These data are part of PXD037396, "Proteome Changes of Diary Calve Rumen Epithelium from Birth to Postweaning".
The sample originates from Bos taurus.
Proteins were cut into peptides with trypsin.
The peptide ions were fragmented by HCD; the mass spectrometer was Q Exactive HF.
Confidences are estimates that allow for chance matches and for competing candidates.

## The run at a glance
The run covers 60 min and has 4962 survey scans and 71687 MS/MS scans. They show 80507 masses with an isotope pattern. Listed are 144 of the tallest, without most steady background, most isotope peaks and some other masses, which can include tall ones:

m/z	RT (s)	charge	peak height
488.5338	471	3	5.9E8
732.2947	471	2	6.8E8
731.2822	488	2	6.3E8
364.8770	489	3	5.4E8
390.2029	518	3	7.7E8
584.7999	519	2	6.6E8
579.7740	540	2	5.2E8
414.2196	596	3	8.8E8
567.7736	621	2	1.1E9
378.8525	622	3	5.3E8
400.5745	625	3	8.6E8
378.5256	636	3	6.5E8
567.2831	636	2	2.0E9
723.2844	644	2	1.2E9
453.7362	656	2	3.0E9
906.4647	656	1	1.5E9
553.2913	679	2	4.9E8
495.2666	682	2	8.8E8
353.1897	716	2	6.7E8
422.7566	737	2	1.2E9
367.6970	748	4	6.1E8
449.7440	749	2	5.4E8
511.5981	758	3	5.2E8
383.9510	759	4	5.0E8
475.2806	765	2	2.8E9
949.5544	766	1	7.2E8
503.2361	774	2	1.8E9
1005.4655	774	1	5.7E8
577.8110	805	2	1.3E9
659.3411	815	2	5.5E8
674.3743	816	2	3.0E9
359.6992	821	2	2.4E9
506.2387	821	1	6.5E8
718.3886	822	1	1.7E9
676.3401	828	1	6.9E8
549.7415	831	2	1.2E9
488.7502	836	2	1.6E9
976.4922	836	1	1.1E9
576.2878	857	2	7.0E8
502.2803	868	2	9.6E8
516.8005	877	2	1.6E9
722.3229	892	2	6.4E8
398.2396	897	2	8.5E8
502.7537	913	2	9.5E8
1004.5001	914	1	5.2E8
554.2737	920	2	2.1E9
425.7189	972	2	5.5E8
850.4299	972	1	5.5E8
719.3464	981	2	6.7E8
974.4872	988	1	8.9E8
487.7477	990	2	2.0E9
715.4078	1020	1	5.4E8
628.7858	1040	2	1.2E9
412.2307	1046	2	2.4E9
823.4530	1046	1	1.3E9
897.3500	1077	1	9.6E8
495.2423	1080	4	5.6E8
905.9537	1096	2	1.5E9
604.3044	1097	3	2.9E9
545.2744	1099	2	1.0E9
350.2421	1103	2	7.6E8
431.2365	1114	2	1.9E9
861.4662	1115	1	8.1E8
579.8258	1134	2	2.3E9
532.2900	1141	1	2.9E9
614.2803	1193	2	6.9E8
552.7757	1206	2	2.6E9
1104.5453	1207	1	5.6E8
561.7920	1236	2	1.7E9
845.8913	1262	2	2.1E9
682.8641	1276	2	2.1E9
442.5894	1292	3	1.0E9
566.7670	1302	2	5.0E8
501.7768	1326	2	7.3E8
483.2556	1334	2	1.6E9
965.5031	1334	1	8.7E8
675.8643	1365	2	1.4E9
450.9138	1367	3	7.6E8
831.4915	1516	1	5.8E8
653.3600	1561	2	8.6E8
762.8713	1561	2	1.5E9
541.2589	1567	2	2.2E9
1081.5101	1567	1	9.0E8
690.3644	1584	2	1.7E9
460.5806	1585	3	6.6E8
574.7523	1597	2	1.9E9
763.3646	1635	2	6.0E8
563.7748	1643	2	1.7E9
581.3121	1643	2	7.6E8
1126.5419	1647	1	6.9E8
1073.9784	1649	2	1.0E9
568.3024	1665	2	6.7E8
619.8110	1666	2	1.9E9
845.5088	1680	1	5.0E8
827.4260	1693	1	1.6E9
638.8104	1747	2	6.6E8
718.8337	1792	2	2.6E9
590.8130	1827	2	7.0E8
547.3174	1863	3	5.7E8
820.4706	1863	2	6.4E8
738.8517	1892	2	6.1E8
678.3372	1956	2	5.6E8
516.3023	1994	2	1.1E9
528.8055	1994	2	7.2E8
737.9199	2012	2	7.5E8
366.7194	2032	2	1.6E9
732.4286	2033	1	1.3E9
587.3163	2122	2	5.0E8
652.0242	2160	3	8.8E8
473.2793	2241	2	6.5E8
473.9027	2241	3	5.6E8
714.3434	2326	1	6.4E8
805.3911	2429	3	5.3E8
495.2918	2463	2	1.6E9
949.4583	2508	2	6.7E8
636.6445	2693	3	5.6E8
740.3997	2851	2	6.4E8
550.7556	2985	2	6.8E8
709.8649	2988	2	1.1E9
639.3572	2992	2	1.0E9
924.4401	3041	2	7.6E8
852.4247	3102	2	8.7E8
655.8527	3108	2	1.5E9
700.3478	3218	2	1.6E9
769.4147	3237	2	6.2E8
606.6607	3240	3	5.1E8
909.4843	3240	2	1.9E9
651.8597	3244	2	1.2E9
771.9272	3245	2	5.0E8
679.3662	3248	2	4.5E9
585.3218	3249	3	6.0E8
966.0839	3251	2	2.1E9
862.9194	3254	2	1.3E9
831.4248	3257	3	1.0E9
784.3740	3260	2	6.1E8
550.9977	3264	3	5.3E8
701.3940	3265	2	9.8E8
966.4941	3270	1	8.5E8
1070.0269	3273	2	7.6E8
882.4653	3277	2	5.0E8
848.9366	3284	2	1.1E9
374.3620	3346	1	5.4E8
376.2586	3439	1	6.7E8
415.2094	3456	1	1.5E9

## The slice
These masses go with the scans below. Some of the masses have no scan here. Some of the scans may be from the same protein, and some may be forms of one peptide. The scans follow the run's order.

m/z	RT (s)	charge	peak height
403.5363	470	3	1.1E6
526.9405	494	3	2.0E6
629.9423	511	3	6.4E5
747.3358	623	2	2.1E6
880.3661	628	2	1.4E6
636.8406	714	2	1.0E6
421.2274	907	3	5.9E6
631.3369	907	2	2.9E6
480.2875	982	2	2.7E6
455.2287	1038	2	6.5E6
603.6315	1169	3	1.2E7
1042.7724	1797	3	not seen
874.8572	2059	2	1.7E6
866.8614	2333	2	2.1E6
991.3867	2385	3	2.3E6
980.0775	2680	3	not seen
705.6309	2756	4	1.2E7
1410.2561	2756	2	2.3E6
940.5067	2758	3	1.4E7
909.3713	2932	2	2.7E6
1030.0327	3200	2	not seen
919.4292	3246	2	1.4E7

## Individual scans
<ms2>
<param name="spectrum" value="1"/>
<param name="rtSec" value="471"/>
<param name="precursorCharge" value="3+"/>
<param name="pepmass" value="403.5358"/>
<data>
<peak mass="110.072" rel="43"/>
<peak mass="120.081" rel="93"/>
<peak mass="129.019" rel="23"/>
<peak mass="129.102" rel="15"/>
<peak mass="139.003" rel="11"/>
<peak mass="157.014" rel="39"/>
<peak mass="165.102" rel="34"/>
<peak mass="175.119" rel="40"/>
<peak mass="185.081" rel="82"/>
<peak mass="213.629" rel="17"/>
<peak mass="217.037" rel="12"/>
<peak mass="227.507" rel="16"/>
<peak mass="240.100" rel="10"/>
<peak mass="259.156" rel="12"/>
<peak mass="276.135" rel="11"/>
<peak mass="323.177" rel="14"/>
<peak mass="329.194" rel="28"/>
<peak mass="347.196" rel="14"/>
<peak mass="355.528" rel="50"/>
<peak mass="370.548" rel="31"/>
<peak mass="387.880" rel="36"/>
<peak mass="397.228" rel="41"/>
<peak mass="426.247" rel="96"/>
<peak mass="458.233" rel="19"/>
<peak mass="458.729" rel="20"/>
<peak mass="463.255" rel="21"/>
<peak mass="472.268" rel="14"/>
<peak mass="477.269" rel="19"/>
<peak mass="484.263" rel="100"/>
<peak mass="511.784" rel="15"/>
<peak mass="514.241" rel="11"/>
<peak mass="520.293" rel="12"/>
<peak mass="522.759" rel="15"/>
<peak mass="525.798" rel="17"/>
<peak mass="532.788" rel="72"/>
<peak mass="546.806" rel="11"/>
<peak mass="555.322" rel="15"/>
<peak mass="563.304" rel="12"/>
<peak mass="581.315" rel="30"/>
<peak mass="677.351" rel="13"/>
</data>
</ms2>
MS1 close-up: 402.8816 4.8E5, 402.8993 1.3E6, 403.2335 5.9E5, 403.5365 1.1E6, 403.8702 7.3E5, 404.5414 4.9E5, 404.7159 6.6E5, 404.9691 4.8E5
Fragment matches: 175.12 is y1; 329.19 is y3; 165.10 is y3++; 426.25 is y4; 213.63 is y4++; 563.30 is y5; 677.35 is y6; 276.14 is b2; 458.73 is y8-NH3++; 522.76 is y9-NH3++; 514.24 is b4-H2O; 110.07 is imm H; 120.08 is imm F
Best match: FQQQNHPPGR - very high, 99%

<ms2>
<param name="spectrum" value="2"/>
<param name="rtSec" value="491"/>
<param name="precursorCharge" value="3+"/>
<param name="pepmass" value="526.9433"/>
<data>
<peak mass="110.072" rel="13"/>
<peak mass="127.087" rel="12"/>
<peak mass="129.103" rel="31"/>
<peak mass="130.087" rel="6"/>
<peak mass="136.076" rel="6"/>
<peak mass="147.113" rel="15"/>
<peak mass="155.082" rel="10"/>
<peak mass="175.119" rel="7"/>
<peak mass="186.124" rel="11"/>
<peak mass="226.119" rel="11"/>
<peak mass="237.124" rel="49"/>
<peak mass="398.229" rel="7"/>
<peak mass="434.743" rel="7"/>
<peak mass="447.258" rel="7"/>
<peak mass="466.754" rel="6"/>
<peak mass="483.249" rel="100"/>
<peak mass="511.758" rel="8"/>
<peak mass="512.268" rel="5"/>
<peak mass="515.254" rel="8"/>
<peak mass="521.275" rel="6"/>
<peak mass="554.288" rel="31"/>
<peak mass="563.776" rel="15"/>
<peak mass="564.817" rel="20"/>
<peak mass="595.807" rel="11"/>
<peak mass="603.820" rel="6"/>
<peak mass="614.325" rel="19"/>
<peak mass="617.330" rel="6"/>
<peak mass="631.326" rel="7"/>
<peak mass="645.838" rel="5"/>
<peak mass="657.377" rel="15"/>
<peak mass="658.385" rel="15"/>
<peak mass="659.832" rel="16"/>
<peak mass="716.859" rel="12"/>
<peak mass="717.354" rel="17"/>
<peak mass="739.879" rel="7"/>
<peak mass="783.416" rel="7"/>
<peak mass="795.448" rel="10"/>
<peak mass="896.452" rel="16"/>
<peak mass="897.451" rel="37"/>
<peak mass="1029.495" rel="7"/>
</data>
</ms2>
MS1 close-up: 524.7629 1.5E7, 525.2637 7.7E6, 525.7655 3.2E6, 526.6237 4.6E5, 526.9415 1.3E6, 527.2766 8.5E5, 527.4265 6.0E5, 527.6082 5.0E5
Fragment matches: 175.12 is y1; 554.29 is y10++; 603.82 is y11++; 739.88 is y14++; 226.12 is b3-H2O; 129.10 is a2; 110.07 is imm H
Best match: VGSQVPSGTAEHRPR at M+1 - high, 85%

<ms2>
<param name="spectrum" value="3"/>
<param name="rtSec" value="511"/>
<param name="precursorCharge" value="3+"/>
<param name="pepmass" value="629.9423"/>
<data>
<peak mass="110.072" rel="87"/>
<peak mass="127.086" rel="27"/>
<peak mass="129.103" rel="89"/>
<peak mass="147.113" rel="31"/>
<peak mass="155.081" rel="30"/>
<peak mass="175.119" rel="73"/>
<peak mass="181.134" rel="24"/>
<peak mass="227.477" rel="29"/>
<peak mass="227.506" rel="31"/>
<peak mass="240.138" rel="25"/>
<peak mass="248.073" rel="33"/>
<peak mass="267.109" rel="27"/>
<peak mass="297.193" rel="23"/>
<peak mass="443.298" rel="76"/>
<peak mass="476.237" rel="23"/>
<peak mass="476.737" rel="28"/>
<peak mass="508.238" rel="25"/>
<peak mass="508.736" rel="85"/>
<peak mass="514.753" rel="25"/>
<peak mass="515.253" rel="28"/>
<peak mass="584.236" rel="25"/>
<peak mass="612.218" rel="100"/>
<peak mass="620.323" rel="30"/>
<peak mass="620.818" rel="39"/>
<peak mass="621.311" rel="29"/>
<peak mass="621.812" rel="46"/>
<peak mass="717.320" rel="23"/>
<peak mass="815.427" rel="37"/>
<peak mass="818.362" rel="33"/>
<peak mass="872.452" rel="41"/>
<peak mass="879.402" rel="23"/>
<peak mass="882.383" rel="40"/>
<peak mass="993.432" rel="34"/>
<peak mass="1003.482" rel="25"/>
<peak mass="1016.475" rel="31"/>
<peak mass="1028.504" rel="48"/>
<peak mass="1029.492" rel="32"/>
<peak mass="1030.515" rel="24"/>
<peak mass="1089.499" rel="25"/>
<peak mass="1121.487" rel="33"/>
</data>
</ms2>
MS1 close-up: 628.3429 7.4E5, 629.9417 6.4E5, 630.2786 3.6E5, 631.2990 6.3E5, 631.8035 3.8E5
Fragment matches: 147.11 is y1; 443.30 is y4; 815.43 is y8; 872.45 is y9; 1089.50 is y11; 155.08 is b2; 129.10 is y1-H2O; 127.09 is a2
Best match: GPEDSGAGGAGC(+57.02)GGAEDPAKK - high, 90%

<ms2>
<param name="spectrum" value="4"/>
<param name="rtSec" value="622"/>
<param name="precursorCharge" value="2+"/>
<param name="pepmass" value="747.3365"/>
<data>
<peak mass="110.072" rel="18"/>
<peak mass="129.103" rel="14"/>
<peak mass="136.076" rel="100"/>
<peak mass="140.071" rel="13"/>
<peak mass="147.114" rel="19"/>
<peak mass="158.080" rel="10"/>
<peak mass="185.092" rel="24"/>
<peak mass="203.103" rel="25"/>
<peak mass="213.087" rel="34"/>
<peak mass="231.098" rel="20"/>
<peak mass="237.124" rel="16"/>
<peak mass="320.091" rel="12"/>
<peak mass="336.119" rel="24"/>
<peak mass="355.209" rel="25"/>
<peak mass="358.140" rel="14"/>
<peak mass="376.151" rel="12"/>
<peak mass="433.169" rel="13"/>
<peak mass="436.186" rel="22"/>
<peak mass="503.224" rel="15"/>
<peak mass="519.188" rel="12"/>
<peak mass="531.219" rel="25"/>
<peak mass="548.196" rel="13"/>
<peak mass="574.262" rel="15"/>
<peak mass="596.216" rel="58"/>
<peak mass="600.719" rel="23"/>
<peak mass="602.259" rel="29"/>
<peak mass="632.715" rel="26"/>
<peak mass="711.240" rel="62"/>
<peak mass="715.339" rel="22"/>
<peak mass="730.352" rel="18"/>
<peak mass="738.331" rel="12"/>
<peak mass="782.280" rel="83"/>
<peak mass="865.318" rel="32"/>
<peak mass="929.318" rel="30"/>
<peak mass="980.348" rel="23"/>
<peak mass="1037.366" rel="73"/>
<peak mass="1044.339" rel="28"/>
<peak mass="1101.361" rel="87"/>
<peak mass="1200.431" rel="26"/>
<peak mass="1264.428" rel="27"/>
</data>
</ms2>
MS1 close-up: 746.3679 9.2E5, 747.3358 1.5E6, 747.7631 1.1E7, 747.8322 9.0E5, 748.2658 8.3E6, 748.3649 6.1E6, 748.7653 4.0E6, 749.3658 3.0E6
Fragment matches: 147.11 is y1; 738.33 is b7; 129.10 is a2; 715.34 is precursor-CH4SO++; 110.07 is imm H
Best match: VGQGHC(+57.02)VSGM(+15.99)GFNK - low, 60%

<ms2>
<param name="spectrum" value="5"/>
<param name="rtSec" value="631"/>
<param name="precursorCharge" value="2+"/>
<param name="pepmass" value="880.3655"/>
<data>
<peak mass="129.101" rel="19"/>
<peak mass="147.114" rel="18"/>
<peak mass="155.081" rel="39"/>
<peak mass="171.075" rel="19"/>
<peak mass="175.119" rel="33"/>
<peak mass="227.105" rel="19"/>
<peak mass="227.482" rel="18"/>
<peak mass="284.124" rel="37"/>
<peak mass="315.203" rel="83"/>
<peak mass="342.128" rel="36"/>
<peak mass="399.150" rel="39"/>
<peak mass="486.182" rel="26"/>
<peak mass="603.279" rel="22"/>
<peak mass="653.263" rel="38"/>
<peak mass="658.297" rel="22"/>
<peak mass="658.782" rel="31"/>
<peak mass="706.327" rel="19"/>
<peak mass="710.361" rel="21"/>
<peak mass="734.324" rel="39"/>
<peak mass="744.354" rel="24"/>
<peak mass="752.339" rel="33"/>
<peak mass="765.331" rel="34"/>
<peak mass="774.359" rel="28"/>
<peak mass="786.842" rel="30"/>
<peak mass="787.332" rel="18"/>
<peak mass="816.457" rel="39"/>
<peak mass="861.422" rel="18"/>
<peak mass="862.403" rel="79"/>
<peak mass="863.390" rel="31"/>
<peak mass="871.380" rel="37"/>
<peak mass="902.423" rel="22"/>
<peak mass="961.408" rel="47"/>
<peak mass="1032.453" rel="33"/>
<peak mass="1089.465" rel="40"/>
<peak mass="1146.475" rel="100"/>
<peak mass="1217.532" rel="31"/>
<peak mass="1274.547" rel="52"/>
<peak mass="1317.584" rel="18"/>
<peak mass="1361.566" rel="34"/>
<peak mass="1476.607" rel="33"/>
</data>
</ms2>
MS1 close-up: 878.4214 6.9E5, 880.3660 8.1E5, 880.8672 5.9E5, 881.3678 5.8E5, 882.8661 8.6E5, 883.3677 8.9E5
Relative to scan 3, the neutral mass is about 128.09 Da lighter. Recurring here: scan 3's b2 and y1. Moved by the same mass: that scan's y4 to 315.20 (y3 here), y9 to 744.35 (y8 here), y11 to 961.41 (y10 here).
Fragment matches: 147.11 is y1; 315.20 is y3; 744.35 is y8; 961.41 is y10; 1032.45 is y11; 1089.47 is y12; 1146.48 is y13; 1217.53 is y14; 1274.55 is y15; 1361.57 is y16; 1476.61 is y17; 155.08 is b2; 284.12 is b3; 399.15 is b4; 486.18 is b5; 129.10 is y1-H2O; 653.26 is b8-H2O; 342.13 is int(PED)
Best match: GPEDSGAGGAGC(+57.02)GGAEDPAK - very high, 99%

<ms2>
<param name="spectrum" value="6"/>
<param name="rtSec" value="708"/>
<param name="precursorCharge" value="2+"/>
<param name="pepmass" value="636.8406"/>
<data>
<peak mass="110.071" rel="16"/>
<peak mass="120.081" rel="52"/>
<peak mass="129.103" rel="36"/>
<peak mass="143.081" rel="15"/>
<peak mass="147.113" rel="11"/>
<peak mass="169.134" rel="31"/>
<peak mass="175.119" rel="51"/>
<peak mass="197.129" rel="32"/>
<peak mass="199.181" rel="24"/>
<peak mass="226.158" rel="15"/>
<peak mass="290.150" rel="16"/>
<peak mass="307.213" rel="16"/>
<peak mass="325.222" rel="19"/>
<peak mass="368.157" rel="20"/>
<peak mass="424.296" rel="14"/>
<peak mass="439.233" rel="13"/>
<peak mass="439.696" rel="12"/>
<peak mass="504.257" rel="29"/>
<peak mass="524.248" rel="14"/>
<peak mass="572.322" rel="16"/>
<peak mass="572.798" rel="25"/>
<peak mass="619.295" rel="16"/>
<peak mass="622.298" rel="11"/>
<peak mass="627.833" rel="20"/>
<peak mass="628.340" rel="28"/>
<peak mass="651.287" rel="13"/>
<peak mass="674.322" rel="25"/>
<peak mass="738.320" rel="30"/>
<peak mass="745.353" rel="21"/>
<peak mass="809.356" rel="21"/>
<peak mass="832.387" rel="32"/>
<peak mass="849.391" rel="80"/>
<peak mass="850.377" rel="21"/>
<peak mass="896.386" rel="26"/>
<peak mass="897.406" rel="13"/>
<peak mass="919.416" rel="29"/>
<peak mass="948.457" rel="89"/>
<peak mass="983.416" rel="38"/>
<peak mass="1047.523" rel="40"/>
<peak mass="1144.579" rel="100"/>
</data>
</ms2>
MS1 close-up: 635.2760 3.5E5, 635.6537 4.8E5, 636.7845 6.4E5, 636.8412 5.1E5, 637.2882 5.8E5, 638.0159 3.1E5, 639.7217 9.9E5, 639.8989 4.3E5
Fragment matches: 175.12 is y1; 290.15 is y2; 849.39 is y7; 948.46 is y8; 1047.52 is y9; 1144.58 is y10; 572.80 is y10++; 226.16 is b2; 325.22 is b3; 424.30 is b4; 307.21 is b3-H2O; 627.83 is precursor-H2O++; 169.13 is int(PV-CO); 197.13 is int(PV); 628.34 is precursor-H2O++ isotope
Best match: KPVVGQC(+57.02)TIDR - very high, 99%
Apparently also in the isolation window: AAFSSASM(+15.99)SGGAGR (2+), giving 143.08 is b2; 504.26 is y6; 651.29 is y7; 738.32 is y8; 809.36 is y9; 896.39 is y10

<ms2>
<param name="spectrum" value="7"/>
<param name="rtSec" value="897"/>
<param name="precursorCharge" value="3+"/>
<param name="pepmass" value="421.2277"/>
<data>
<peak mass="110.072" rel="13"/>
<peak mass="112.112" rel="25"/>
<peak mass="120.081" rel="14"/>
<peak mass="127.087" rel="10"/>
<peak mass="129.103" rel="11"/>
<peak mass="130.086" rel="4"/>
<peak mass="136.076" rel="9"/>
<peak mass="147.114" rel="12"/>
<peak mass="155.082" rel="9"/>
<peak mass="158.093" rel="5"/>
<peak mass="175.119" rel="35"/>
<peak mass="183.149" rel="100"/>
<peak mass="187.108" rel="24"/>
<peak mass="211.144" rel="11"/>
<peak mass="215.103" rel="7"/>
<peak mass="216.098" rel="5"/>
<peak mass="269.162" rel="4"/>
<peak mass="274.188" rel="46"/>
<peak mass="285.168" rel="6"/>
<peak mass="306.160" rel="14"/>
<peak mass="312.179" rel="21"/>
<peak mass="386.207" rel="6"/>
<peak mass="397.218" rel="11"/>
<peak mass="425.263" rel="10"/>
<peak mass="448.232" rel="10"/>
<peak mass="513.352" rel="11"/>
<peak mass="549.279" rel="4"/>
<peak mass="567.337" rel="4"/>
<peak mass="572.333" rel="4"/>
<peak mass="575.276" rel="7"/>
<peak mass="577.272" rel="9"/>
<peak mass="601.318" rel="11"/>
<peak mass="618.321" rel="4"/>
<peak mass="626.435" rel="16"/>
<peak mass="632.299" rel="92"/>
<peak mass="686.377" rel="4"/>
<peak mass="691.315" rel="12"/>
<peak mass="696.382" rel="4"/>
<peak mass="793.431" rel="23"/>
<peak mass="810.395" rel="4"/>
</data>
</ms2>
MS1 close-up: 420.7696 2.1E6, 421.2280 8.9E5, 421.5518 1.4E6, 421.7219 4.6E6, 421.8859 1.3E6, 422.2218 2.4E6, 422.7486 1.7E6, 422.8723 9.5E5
Fragment matches: 175.12 is y1; 567.34 is y5; 696.38 is y6; 793.43 is y7; 397.22 is y7++; 155.08 is b2; 158.09 is y1-NH3; 127.09 is a2; 110.07 is imm H
Best match: GPGGTVPEAHLAR - high, 90%

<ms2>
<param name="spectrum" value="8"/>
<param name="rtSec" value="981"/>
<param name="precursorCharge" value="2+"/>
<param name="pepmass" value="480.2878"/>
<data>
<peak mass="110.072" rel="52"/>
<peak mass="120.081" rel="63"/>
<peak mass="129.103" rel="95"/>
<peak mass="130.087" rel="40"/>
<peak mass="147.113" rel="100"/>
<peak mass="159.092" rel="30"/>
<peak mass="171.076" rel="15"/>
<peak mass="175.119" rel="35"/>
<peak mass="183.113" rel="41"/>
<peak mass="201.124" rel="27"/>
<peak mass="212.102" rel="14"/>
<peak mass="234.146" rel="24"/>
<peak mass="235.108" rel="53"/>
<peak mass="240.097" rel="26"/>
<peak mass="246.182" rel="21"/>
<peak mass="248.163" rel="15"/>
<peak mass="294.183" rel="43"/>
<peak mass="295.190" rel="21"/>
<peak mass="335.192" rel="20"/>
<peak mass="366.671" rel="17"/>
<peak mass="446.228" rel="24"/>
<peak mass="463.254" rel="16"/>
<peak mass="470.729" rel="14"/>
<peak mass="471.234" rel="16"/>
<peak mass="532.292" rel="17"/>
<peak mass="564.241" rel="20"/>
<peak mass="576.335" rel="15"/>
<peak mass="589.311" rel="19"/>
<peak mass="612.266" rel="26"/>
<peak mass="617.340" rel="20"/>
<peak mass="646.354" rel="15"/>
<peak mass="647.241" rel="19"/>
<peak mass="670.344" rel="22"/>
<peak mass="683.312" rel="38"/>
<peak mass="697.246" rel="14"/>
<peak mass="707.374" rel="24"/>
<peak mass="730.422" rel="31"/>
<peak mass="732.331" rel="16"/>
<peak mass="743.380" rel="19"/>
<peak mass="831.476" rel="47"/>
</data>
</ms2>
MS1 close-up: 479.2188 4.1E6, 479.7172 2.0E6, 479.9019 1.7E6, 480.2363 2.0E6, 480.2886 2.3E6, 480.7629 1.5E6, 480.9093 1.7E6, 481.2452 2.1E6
Fragment matches: 147.11 is y1; 246.18 is y2; 617.34 is y5; 730.42 is y6; 831.48 is y7; 129.10 is y1-H2O; 130.09 is y1-NH3; 471.23 is int(NAWV); 159.09 is imm W
Best match: KTINAWVK - very high, 99%

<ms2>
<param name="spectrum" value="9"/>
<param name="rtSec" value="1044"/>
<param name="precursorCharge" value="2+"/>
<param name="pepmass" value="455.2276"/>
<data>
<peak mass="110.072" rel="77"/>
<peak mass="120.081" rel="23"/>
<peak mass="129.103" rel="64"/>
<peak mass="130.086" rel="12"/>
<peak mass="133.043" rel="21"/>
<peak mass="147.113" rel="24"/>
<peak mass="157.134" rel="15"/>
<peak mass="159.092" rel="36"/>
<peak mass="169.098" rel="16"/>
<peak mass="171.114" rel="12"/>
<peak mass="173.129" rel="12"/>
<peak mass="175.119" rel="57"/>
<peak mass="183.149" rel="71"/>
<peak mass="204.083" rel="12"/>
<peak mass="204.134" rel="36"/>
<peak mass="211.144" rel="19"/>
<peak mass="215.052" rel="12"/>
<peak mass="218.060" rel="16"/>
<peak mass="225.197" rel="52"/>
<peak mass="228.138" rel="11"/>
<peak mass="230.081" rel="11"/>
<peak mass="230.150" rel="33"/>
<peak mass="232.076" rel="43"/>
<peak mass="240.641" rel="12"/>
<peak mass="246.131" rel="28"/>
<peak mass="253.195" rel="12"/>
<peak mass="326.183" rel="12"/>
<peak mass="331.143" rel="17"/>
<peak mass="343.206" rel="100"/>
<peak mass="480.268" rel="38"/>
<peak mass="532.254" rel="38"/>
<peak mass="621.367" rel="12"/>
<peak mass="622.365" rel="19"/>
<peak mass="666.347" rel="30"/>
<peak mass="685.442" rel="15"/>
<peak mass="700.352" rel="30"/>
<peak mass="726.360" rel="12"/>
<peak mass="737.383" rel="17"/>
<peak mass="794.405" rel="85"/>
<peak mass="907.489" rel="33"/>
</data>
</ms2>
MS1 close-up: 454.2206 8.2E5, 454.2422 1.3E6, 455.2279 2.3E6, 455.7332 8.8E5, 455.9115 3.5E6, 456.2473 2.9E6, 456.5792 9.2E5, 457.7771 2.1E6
Fragment matches: 147.11 is y1; 621.37 is y5; 218.06 is b2; 129.10 is y1-H2O; 130.09 is y1-NH3; 133.04 is a1
Best match: C(+57.02)GAPYTLK - high, 90%

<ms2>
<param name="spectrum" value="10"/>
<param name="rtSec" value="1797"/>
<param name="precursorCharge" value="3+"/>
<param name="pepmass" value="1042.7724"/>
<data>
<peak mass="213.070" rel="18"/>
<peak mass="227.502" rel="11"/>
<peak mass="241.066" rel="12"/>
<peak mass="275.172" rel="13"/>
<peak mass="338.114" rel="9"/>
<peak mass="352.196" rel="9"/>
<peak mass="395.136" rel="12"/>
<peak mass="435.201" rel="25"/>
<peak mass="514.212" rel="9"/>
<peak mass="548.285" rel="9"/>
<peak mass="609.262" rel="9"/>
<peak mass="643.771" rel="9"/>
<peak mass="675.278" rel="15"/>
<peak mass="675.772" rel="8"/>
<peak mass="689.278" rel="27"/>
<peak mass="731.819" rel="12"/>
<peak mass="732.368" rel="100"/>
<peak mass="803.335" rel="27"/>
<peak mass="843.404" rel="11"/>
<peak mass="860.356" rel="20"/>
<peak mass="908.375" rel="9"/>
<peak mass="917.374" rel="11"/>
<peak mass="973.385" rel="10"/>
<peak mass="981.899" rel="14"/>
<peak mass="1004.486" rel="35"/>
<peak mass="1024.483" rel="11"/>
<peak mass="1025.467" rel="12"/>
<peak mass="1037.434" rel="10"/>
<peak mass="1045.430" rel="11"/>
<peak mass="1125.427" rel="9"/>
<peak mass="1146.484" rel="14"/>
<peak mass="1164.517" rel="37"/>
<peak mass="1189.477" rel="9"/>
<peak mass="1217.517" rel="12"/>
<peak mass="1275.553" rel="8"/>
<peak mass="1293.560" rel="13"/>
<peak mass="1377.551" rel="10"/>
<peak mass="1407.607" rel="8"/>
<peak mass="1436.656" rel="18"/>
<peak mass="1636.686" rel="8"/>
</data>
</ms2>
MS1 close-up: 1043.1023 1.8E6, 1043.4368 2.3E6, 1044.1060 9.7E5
Fragment matches: 275.17 is y3; 435.20 is y4; 548.29 is y5; 732.37 is y7; 1004.49 is y10; 1164.52 is y11; 1293.56 is y12; 1407.61 is y13; 1636.69 is y15; 241.07 is b2; 338.11 is b3; 395.14 is b4; 908.38 is b8; 1045.43 is b9; 1146.48 is b10; 1217.52 is b11; 609.26 is b11++; 1377.55 is b12; 689.28 is b12++; 803.34 is b14++; 860.36 is b15++; 917.37 is b16++; 981.90 is b17++; 843.40 is y8-NH3; 1275.55 is y12-H2O; 514.21 is b9-H2O++; 973.39 is b17-NH3++; 1125.43 is b20-NH3++; 213.07 is a2
Best match: C(+39.99)PPGFTQHHTAC(+57.02)IDNNEC(+57.02)GSQPSLC(+57.02)GAK - moderate, 75%

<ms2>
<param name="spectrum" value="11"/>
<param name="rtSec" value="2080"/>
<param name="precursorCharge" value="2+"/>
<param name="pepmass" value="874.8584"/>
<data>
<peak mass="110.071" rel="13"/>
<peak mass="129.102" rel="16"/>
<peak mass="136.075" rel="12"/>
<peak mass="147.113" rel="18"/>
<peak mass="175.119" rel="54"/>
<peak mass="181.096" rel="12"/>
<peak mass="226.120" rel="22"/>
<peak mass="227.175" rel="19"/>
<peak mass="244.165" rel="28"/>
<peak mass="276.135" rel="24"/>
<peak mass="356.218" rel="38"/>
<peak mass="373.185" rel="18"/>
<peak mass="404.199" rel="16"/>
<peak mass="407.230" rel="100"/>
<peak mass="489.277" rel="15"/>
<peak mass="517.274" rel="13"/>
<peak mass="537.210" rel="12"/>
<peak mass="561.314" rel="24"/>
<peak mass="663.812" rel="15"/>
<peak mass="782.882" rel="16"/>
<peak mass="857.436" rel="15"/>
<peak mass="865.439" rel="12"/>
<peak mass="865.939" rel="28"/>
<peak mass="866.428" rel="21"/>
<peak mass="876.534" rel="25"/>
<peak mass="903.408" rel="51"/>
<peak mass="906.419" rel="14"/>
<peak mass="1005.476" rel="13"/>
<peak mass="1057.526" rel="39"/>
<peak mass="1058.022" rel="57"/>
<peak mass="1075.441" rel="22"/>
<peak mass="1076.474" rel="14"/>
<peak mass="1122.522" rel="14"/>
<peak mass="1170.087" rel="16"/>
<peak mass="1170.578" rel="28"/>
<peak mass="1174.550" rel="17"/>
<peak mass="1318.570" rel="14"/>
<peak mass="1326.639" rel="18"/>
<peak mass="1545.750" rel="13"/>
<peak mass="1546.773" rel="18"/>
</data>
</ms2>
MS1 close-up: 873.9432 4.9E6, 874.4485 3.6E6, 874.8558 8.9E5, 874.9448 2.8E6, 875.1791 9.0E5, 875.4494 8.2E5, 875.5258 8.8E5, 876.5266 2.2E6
Fragment matches: 147.11 is y1; 244.17 is y2; 404.20 is y3; 517.27 is y4; 903.41 is y7; 1075.44 is y9; 1318.57 is y11; 129.10 is y1-H2O; 181.10 is b2-CH4SO
Best match: M(+15.99)PGEGWGDPC(+57.02)ELC(+57.02)PK - very high, 98%

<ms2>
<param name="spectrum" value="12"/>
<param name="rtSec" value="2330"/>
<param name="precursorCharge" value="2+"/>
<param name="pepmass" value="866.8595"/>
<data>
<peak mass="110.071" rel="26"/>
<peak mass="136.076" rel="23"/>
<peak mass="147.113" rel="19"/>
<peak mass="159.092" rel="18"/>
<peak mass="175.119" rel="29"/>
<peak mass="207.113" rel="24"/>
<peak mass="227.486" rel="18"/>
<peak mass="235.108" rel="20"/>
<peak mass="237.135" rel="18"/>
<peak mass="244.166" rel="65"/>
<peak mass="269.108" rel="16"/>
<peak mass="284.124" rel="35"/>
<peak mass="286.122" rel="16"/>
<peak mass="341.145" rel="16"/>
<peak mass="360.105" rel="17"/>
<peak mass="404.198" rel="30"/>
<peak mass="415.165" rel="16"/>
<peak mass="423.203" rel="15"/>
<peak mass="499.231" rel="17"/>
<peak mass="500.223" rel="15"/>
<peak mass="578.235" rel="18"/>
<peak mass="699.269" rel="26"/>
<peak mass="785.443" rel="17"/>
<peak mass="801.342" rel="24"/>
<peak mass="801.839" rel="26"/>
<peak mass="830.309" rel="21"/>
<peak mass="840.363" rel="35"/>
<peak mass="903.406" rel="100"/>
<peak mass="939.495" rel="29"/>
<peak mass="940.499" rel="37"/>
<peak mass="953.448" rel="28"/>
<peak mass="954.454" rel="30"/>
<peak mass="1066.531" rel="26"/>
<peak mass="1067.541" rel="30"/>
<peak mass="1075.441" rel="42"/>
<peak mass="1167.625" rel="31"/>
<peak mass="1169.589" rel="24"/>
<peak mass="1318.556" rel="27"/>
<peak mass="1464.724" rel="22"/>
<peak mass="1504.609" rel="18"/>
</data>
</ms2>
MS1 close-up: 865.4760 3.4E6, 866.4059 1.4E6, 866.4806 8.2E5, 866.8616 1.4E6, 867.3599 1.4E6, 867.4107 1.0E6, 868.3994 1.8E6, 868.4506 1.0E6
Against scan 11, the neutral mass is about 16.00 Da lighter. The peaks in common include scan 11's y1, y2, y3, y7, y9 and y11.
Fragment matches: 147.11 is y1; 244.17 is y2; 404.20 is y3; 903.41 is y7; 1075.44 is y9; 1318.56 is y11; 1504.61 is y13; 801.34 is y14++; 286.12 is b3; 415.17 is b4; 830.31 is b8; 284.12 is int(PGE); 341.15 is int(PGEG); 159.09 is imm W; 801.84 is y14++ isotope
Best match: MPGEGWGDPC(+57.02)ELC(+57.02)PK - very high, 99%
Apparently also in the isolation window: YSNSDVIIYVGC(+57.02)GER (2+), giving 175.12 is y1; 578.24 is y5; 840.36 is y7; 953.45 is y8; 1066.53 is y9

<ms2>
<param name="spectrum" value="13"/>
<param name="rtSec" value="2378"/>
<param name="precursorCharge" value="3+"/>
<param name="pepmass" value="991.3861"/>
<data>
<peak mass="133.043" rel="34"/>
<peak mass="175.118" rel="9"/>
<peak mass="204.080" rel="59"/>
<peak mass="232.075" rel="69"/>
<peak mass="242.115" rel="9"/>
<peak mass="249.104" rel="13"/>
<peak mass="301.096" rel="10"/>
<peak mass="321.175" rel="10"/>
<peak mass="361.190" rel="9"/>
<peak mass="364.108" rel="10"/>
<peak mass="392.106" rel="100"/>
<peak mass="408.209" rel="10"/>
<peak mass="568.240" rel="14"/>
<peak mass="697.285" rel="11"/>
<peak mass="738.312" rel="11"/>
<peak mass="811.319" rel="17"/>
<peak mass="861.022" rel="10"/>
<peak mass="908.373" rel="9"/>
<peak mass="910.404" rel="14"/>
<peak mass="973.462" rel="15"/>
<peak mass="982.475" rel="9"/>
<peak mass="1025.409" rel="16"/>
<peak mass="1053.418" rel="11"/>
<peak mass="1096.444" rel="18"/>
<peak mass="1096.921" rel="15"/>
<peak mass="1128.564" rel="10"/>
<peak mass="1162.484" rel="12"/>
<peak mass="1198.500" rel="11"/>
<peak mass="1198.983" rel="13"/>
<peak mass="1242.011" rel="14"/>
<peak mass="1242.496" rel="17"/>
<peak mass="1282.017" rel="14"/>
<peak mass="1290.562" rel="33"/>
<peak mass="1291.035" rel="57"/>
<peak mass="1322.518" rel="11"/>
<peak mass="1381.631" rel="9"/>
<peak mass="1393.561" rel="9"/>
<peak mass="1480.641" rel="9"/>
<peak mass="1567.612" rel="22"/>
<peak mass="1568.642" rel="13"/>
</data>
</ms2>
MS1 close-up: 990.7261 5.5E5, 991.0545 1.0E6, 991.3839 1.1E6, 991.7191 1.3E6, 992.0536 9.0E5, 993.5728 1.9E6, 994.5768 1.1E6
Fragment matches: 321.18 is y3; 408.21 is y4; 568.24 is y5; 697.29 is y6; 811.32 is y7; 910.40 is y8; 1025.41 is y9; 1162.48 is y10; 1322.52 is y11; 1393.56 is y12; 1567.61 is y14; 1053.42 is y18++; 1096.92 is y19++; 1198.98 is y21++; 1242.50 is y22++; 1291.04 is y23++; 232.08 is b2; 392.11 is b3; 1282.02 is y23-H2O++; 133.04 is a1; 204.08 is a2; 364.11 is a3; 242.12 is int(PSG)
Best match: C(+57.02)AC(+57.02)PSGFSFDQ(+0.98)FSSAC(+57.02)HDVNEC(+57.02)SSSK - moderate, 70%; C(+57.02)AC(+57.02)PSGFSFDQFSSAC(+57.02)HDVNEC(+57.02)SSSK at M+1 - very low, 25%

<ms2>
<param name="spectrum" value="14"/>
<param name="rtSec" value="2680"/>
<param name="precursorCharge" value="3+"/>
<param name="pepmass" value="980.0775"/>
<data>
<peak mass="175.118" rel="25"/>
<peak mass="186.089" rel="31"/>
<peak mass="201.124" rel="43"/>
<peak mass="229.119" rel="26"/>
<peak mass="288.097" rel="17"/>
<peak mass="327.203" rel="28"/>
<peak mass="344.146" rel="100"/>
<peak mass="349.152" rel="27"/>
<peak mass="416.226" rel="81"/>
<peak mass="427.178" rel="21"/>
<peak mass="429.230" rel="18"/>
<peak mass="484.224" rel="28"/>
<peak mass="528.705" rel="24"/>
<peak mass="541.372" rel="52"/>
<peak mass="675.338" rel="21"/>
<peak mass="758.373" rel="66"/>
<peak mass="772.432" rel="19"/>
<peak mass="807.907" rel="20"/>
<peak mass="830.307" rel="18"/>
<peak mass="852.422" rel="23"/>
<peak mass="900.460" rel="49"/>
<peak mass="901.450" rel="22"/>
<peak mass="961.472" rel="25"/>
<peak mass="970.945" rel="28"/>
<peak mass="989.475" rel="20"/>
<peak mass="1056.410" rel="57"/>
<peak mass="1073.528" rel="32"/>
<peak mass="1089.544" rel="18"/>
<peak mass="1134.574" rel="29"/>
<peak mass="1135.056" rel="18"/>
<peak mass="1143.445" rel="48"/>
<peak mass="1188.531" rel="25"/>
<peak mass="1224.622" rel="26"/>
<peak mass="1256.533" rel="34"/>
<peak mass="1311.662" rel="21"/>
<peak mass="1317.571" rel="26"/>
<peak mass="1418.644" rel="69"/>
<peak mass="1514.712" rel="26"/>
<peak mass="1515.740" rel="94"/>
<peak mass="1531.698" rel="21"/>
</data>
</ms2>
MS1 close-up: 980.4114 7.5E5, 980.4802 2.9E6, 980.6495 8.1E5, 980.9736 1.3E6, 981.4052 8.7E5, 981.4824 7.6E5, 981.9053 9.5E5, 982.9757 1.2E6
Fragment matches: 830.31 is y6; 1056.41 is y8; 528.71 is y8++; 1143.45 is y9; 1256.53 is y10; 186.09 is b2; 349.15 is b3
Best match: GQYLSMDTEVDEENALSPEAC(+57.02)YEC(+57.02)K - high, 90%

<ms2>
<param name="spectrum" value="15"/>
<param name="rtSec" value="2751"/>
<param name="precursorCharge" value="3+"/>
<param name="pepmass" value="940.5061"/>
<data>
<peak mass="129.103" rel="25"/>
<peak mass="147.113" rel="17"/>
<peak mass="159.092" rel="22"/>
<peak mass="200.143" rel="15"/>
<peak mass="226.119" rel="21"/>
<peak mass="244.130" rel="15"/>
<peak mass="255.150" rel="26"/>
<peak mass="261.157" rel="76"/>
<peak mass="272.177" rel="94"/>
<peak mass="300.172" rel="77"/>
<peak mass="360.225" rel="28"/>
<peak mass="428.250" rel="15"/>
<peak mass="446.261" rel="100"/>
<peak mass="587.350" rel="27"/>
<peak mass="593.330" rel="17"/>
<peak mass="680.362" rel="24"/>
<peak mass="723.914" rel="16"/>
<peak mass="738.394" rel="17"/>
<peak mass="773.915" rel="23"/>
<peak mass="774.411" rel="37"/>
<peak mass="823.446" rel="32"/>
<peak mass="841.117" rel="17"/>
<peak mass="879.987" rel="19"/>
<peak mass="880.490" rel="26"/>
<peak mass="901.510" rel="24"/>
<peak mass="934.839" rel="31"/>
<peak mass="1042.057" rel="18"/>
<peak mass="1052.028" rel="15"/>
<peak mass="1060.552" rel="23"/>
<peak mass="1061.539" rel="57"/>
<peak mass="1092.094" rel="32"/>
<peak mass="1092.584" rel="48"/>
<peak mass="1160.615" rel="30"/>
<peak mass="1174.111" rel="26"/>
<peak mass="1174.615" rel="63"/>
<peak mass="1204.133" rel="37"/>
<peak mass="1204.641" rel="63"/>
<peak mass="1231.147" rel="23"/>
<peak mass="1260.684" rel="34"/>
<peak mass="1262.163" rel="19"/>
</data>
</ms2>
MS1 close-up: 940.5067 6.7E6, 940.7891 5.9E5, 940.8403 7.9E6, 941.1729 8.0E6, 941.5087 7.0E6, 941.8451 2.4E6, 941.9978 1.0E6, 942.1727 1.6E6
Fragment matches: 147.11 is y1; 261.16 is y2; 360.23 is y3; 587.35 is y6; 901.51 is y10; 1061.54 is y11; 1174.62 is y12; 1092.09 is y21++; 1160.62 is y22++; 1204.13 is y23++; 1260.68 is y24++; 300.17 is b2; 738.39 is b6; 773.92 is b13++; 823.45 is b14++; 879.99 is b15++; 1060.55 is b19++; 1174.11 is b22++; 129.10 is y1-H2O; 244.13 is y2-NH3; 1052.03 is b19-NH3++; 272.18 is a2; 934.84 is precursor-NH3+++; 226.12 is int(PQ); 159.09 is imm W; 774.41 is b13++ isotope; 880.49 is b15++ isotope; 1204.64 is y23++ isotope
Best match: WLLSHTEQRPQVAVIC(+57.02)GSGLGGLVNK - very high, 99%

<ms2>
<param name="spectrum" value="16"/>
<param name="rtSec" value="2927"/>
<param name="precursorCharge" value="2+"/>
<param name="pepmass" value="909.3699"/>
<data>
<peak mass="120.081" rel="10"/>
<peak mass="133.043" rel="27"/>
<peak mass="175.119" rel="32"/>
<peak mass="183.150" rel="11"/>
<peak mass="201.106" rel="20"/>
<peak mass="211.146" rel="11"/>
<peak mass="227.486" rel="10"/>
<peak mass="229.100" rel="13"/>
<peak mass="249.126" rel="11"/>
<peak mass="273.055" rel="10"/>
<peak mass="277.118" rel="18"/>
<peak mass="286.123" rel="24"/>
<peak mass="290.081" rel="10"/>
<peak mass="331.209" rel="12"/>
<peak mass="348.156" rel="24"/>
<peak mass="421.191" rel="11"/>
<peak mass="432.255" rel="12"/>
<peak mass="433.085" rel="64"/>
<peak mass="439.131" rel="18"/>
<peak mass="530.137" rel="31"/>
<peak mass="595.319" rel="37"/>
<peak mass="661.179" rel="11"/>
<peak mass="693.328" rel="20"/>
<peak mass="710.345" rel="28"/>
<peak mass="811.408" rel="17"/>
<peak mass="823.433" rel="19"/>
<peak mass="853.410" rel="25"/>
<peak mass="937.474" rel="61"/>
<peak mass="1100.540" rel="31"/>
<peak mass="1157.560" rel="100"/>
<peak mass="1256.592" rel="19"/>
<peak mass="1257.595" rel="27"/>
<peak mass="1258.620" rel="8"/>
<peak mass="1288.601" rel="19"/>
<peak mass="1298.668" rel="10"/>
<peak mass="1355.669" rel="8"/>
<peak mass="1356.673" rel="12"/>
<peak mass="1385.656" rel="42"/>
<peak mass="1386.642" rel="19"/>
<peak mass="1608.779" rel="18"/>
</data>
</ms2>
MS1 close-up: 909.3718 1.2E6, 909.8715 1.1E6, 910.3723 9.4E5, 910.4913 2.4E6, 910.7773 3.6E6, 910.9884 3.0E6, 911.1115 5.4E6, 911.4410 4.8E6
Fragment matches: 175.12 is y1; 331.21 is y3; 432.26 is y4; 595.32 is y5; 710.35 is y6; 823.43 is y7; 937.47 is y8; 1100.54 is y9; 1157.56 is y10; 1288.60 is y11; 1385.66 is y12; 693.33 is y12++; 273.06 is b2; 433.09 is b3; 530.14 is b4; 661.18 is b5; 201.11 is int(PM-CO); 229.10 is int(PM); 286.12 is int(PMG); 290.08 is int(EC(+57.02)); 133.04 is imm C(cam)
Best match: C(+39.99)EC(+57.02)PMGYNLDYTGVR - moderate, 75%

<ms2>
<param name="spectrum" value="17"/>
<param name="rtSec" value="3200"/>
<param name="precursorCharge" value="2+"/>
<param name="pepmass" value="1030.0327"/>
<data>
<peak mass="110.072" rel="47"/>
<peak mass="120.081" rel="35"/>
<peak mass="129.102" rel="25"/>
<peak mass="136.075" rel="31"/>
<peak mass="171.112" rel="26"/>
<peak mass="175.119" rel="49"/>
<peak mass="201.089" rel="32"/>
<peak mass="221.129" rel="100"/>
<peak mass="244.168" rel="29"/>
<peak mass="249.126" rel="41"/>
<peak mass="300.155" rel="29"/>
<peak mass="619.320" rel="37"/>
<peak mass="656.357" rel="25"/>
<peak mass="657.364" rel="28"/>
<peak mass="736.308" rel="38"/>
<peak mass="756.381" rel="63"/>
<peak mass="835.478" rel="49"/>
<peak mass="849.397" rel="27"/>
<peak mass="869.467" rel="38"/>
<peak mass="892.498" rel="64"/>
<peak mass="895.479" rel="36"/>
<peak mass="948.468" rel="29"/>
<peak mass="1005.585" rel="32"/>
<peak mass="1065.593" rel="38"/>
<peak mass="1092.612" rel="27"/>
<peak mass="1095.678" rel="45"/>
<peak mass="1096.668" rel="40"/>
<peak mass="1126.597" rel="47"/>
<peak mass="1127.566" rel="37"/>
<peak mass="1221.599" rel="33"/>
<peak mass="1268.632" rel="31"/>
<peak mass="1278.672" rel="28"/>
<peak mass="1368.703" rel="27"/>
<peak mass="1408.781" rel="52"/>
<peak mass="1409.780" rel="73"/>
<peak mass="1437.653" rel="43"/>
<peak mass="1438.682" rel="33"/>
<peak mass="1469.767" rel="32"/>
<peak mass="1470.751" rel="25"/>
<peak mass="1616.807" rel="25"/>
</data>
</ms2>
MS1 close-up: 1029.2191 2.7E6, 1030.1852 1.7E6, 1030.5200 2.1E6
Fragment matches: 175.12 is y1; 835.48 is y8; 892.50 is y9; 1005.59 is y10; 1092.61 is y11; 136.08 is imm Y
Best match: YLLTC(+57.02)EWSLGPPQPGALR at M+1 - high, 90%

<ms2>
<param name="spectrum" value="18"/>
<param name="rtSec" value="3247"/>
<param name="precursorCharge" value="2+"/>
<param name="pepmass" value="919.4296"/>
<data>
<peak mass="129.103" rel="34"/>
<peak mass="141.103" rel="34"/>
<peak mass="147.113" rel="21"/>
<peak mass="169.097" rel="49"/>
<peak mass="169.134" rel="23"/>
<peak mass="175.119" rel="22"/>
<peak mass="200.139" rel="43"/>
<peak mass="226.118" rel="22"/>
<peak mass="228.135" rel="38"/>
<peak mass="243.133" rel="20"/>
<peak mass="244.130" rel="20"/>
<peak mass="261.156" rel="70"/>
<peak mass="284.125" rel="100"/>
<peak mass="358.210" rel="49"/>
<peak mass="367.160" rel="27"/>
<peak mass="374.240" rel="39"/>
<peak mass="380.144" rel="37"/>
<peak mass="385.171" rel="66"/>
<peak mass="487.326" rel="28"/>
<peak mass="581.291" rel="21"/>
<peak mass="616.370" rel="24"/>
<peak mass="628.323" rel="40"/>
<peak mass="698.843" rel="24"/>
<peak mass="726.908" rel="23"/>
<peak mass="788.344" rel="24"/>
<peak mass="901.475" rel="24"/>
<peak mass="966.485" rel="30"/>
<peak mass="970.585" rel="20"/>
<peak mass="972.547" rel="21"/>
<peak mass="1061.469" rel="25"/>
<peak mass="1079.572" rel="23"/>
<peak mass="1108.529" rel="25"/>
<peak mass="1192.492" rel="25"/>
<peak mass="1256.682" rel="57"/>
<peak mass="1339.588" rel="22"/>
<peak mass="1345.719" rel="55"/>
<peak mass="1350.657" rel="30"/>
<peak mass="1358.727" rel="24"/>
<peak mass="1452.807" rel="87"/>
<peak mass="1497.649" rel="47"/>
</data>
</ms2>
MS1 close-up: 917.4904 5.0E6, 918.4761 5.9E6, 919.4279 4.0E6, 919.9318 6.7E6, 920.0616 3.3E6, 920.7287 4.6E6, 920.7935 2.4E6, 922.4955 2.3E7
Fragment matches: 175.12 is y1; 628.32 is y6; 1061.47 is y9; 1339.59 is y11; 1497.65 is y13; 228.14 is b2; 200.14 is a2
Best match: NLIGTFMC(+57.02)IC(+57.02)PPGMAR - very high, 99%

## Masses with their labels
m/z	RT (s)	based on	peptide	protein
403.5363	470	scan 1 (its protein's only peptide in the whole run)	FQQQNHPPGR	TANC1 (rests on one peptide)
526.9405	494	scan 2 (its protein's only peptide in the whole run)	VGSQVPSGTAEHRPR at M+1	TANC1 (rests on one peptide)
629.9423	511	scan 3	GPEDSGAGGAGC(+57.02)GGAEDPAKK	PITX1
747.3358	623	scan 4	VGQGHC(+57.02)VSGM(+15.99)GFNK (uncertain)	FBN2, if the peptide is right
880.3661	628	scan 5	GPEDSGAGGAGC(+57.02)GGAEDPAK	PITX1
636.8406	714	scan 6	KPVVGQC(+57.02)TIDR	MYOF
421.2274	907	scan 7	GPGGTVPEAHLAR	MYOF
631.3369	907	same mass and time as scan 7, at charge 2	GPGGTVPEAHLAR	MYOF
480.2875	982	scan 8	KTINAWVK	SERPINB1
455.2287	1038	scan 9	C(+57.02)GAPYTLK	SERPINB1
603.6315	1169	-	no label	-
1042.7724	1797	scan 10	C(+39.99)PPGFTQHHTAC(+57.02)IDNNEC(+57.02)GSQPSLC(+57.02)GAK (uncertain)	FBN2, if the peptide is right
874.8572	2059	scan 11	M(+15.99)PGEGWGDPC(+57.02)ELC(+57.02)PK	FBN2
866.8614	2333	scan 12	MPGEGWGDPC(+57.02)ELC(+57.02)PK	FBN2
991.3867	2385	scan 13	C(+57.02)AC(+57.02)PSGFSFDQ(+0.98)FSSAC(+57.02)HDVNEC(+57.02)SSSK (uncertain)	FBN2
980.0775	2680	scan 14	GQYLSMDTEVDEENALSPEAC(+57.02)YEC(+57.02)K	FBN2
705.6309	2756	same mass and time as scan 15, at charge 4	WLLSHTEQRPQVAVIC(+57.02)GSGLGGLVNK	PNP
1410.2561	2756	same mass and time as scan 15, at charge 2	WLLSHTEQRPQVAVIC(+57.02)GSGLGGLVNK	PNP
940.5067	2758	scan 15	WLLSHTEQRPQVAVIC(+57.02)GSGLGGLVNK	PNP
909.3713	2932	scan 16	C(+39.99)EC(+57.02)PMGYNLDYTGVR (uncertain)	FBN2, if the peptide is right
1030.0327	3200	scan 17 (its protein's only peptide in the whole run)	YLLTC(+57.02)EWSLGPPQPGALR at M+1	TANC1 (rests on one peptide)
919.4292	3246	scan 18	NLIGTFMC(+57.02)IC(+57.02)PPGMAR	FBN2

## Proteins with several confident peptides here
- Scans 1, 2 and 17: 3 peptides of Tetratricopeptide repeat, ankyrin repeat and coiled-coil containing 1 (TANC1, G3X6E6). These scans cover residues 1021-1038, 1701-1715 and 1729-1738 of its 1850 residues.
- Scans 3 and 5: 2 peptides of Homeobox protein (PITX1, A0AAA9T6E0). These scans cover residues 107-127 of its 355 residues.
- Scans 6 and 7: 2 peptides of Myoferlin (MYOF, F1N3I4). These scans cover residues 167-179 and 1371-1381 of its 2045 residues.
- Scans 8 and 9: 2 peptides of Leukocyte elastase inhibitor (SERPINB1, Q1JPB0). These scans cover residues 79-86 and 129-136 of its 377 residues.
- Scans 11, 12, 13, 14 and 18: 4 peptides of Fibrillin-2 (FBN2, F1MTZ4). These scans cover residues 2131-2145, 2314-2329, 2678-2703 and 2742-2766 of its 2912 residues. Scans 4, 10 and 16 may belong here too.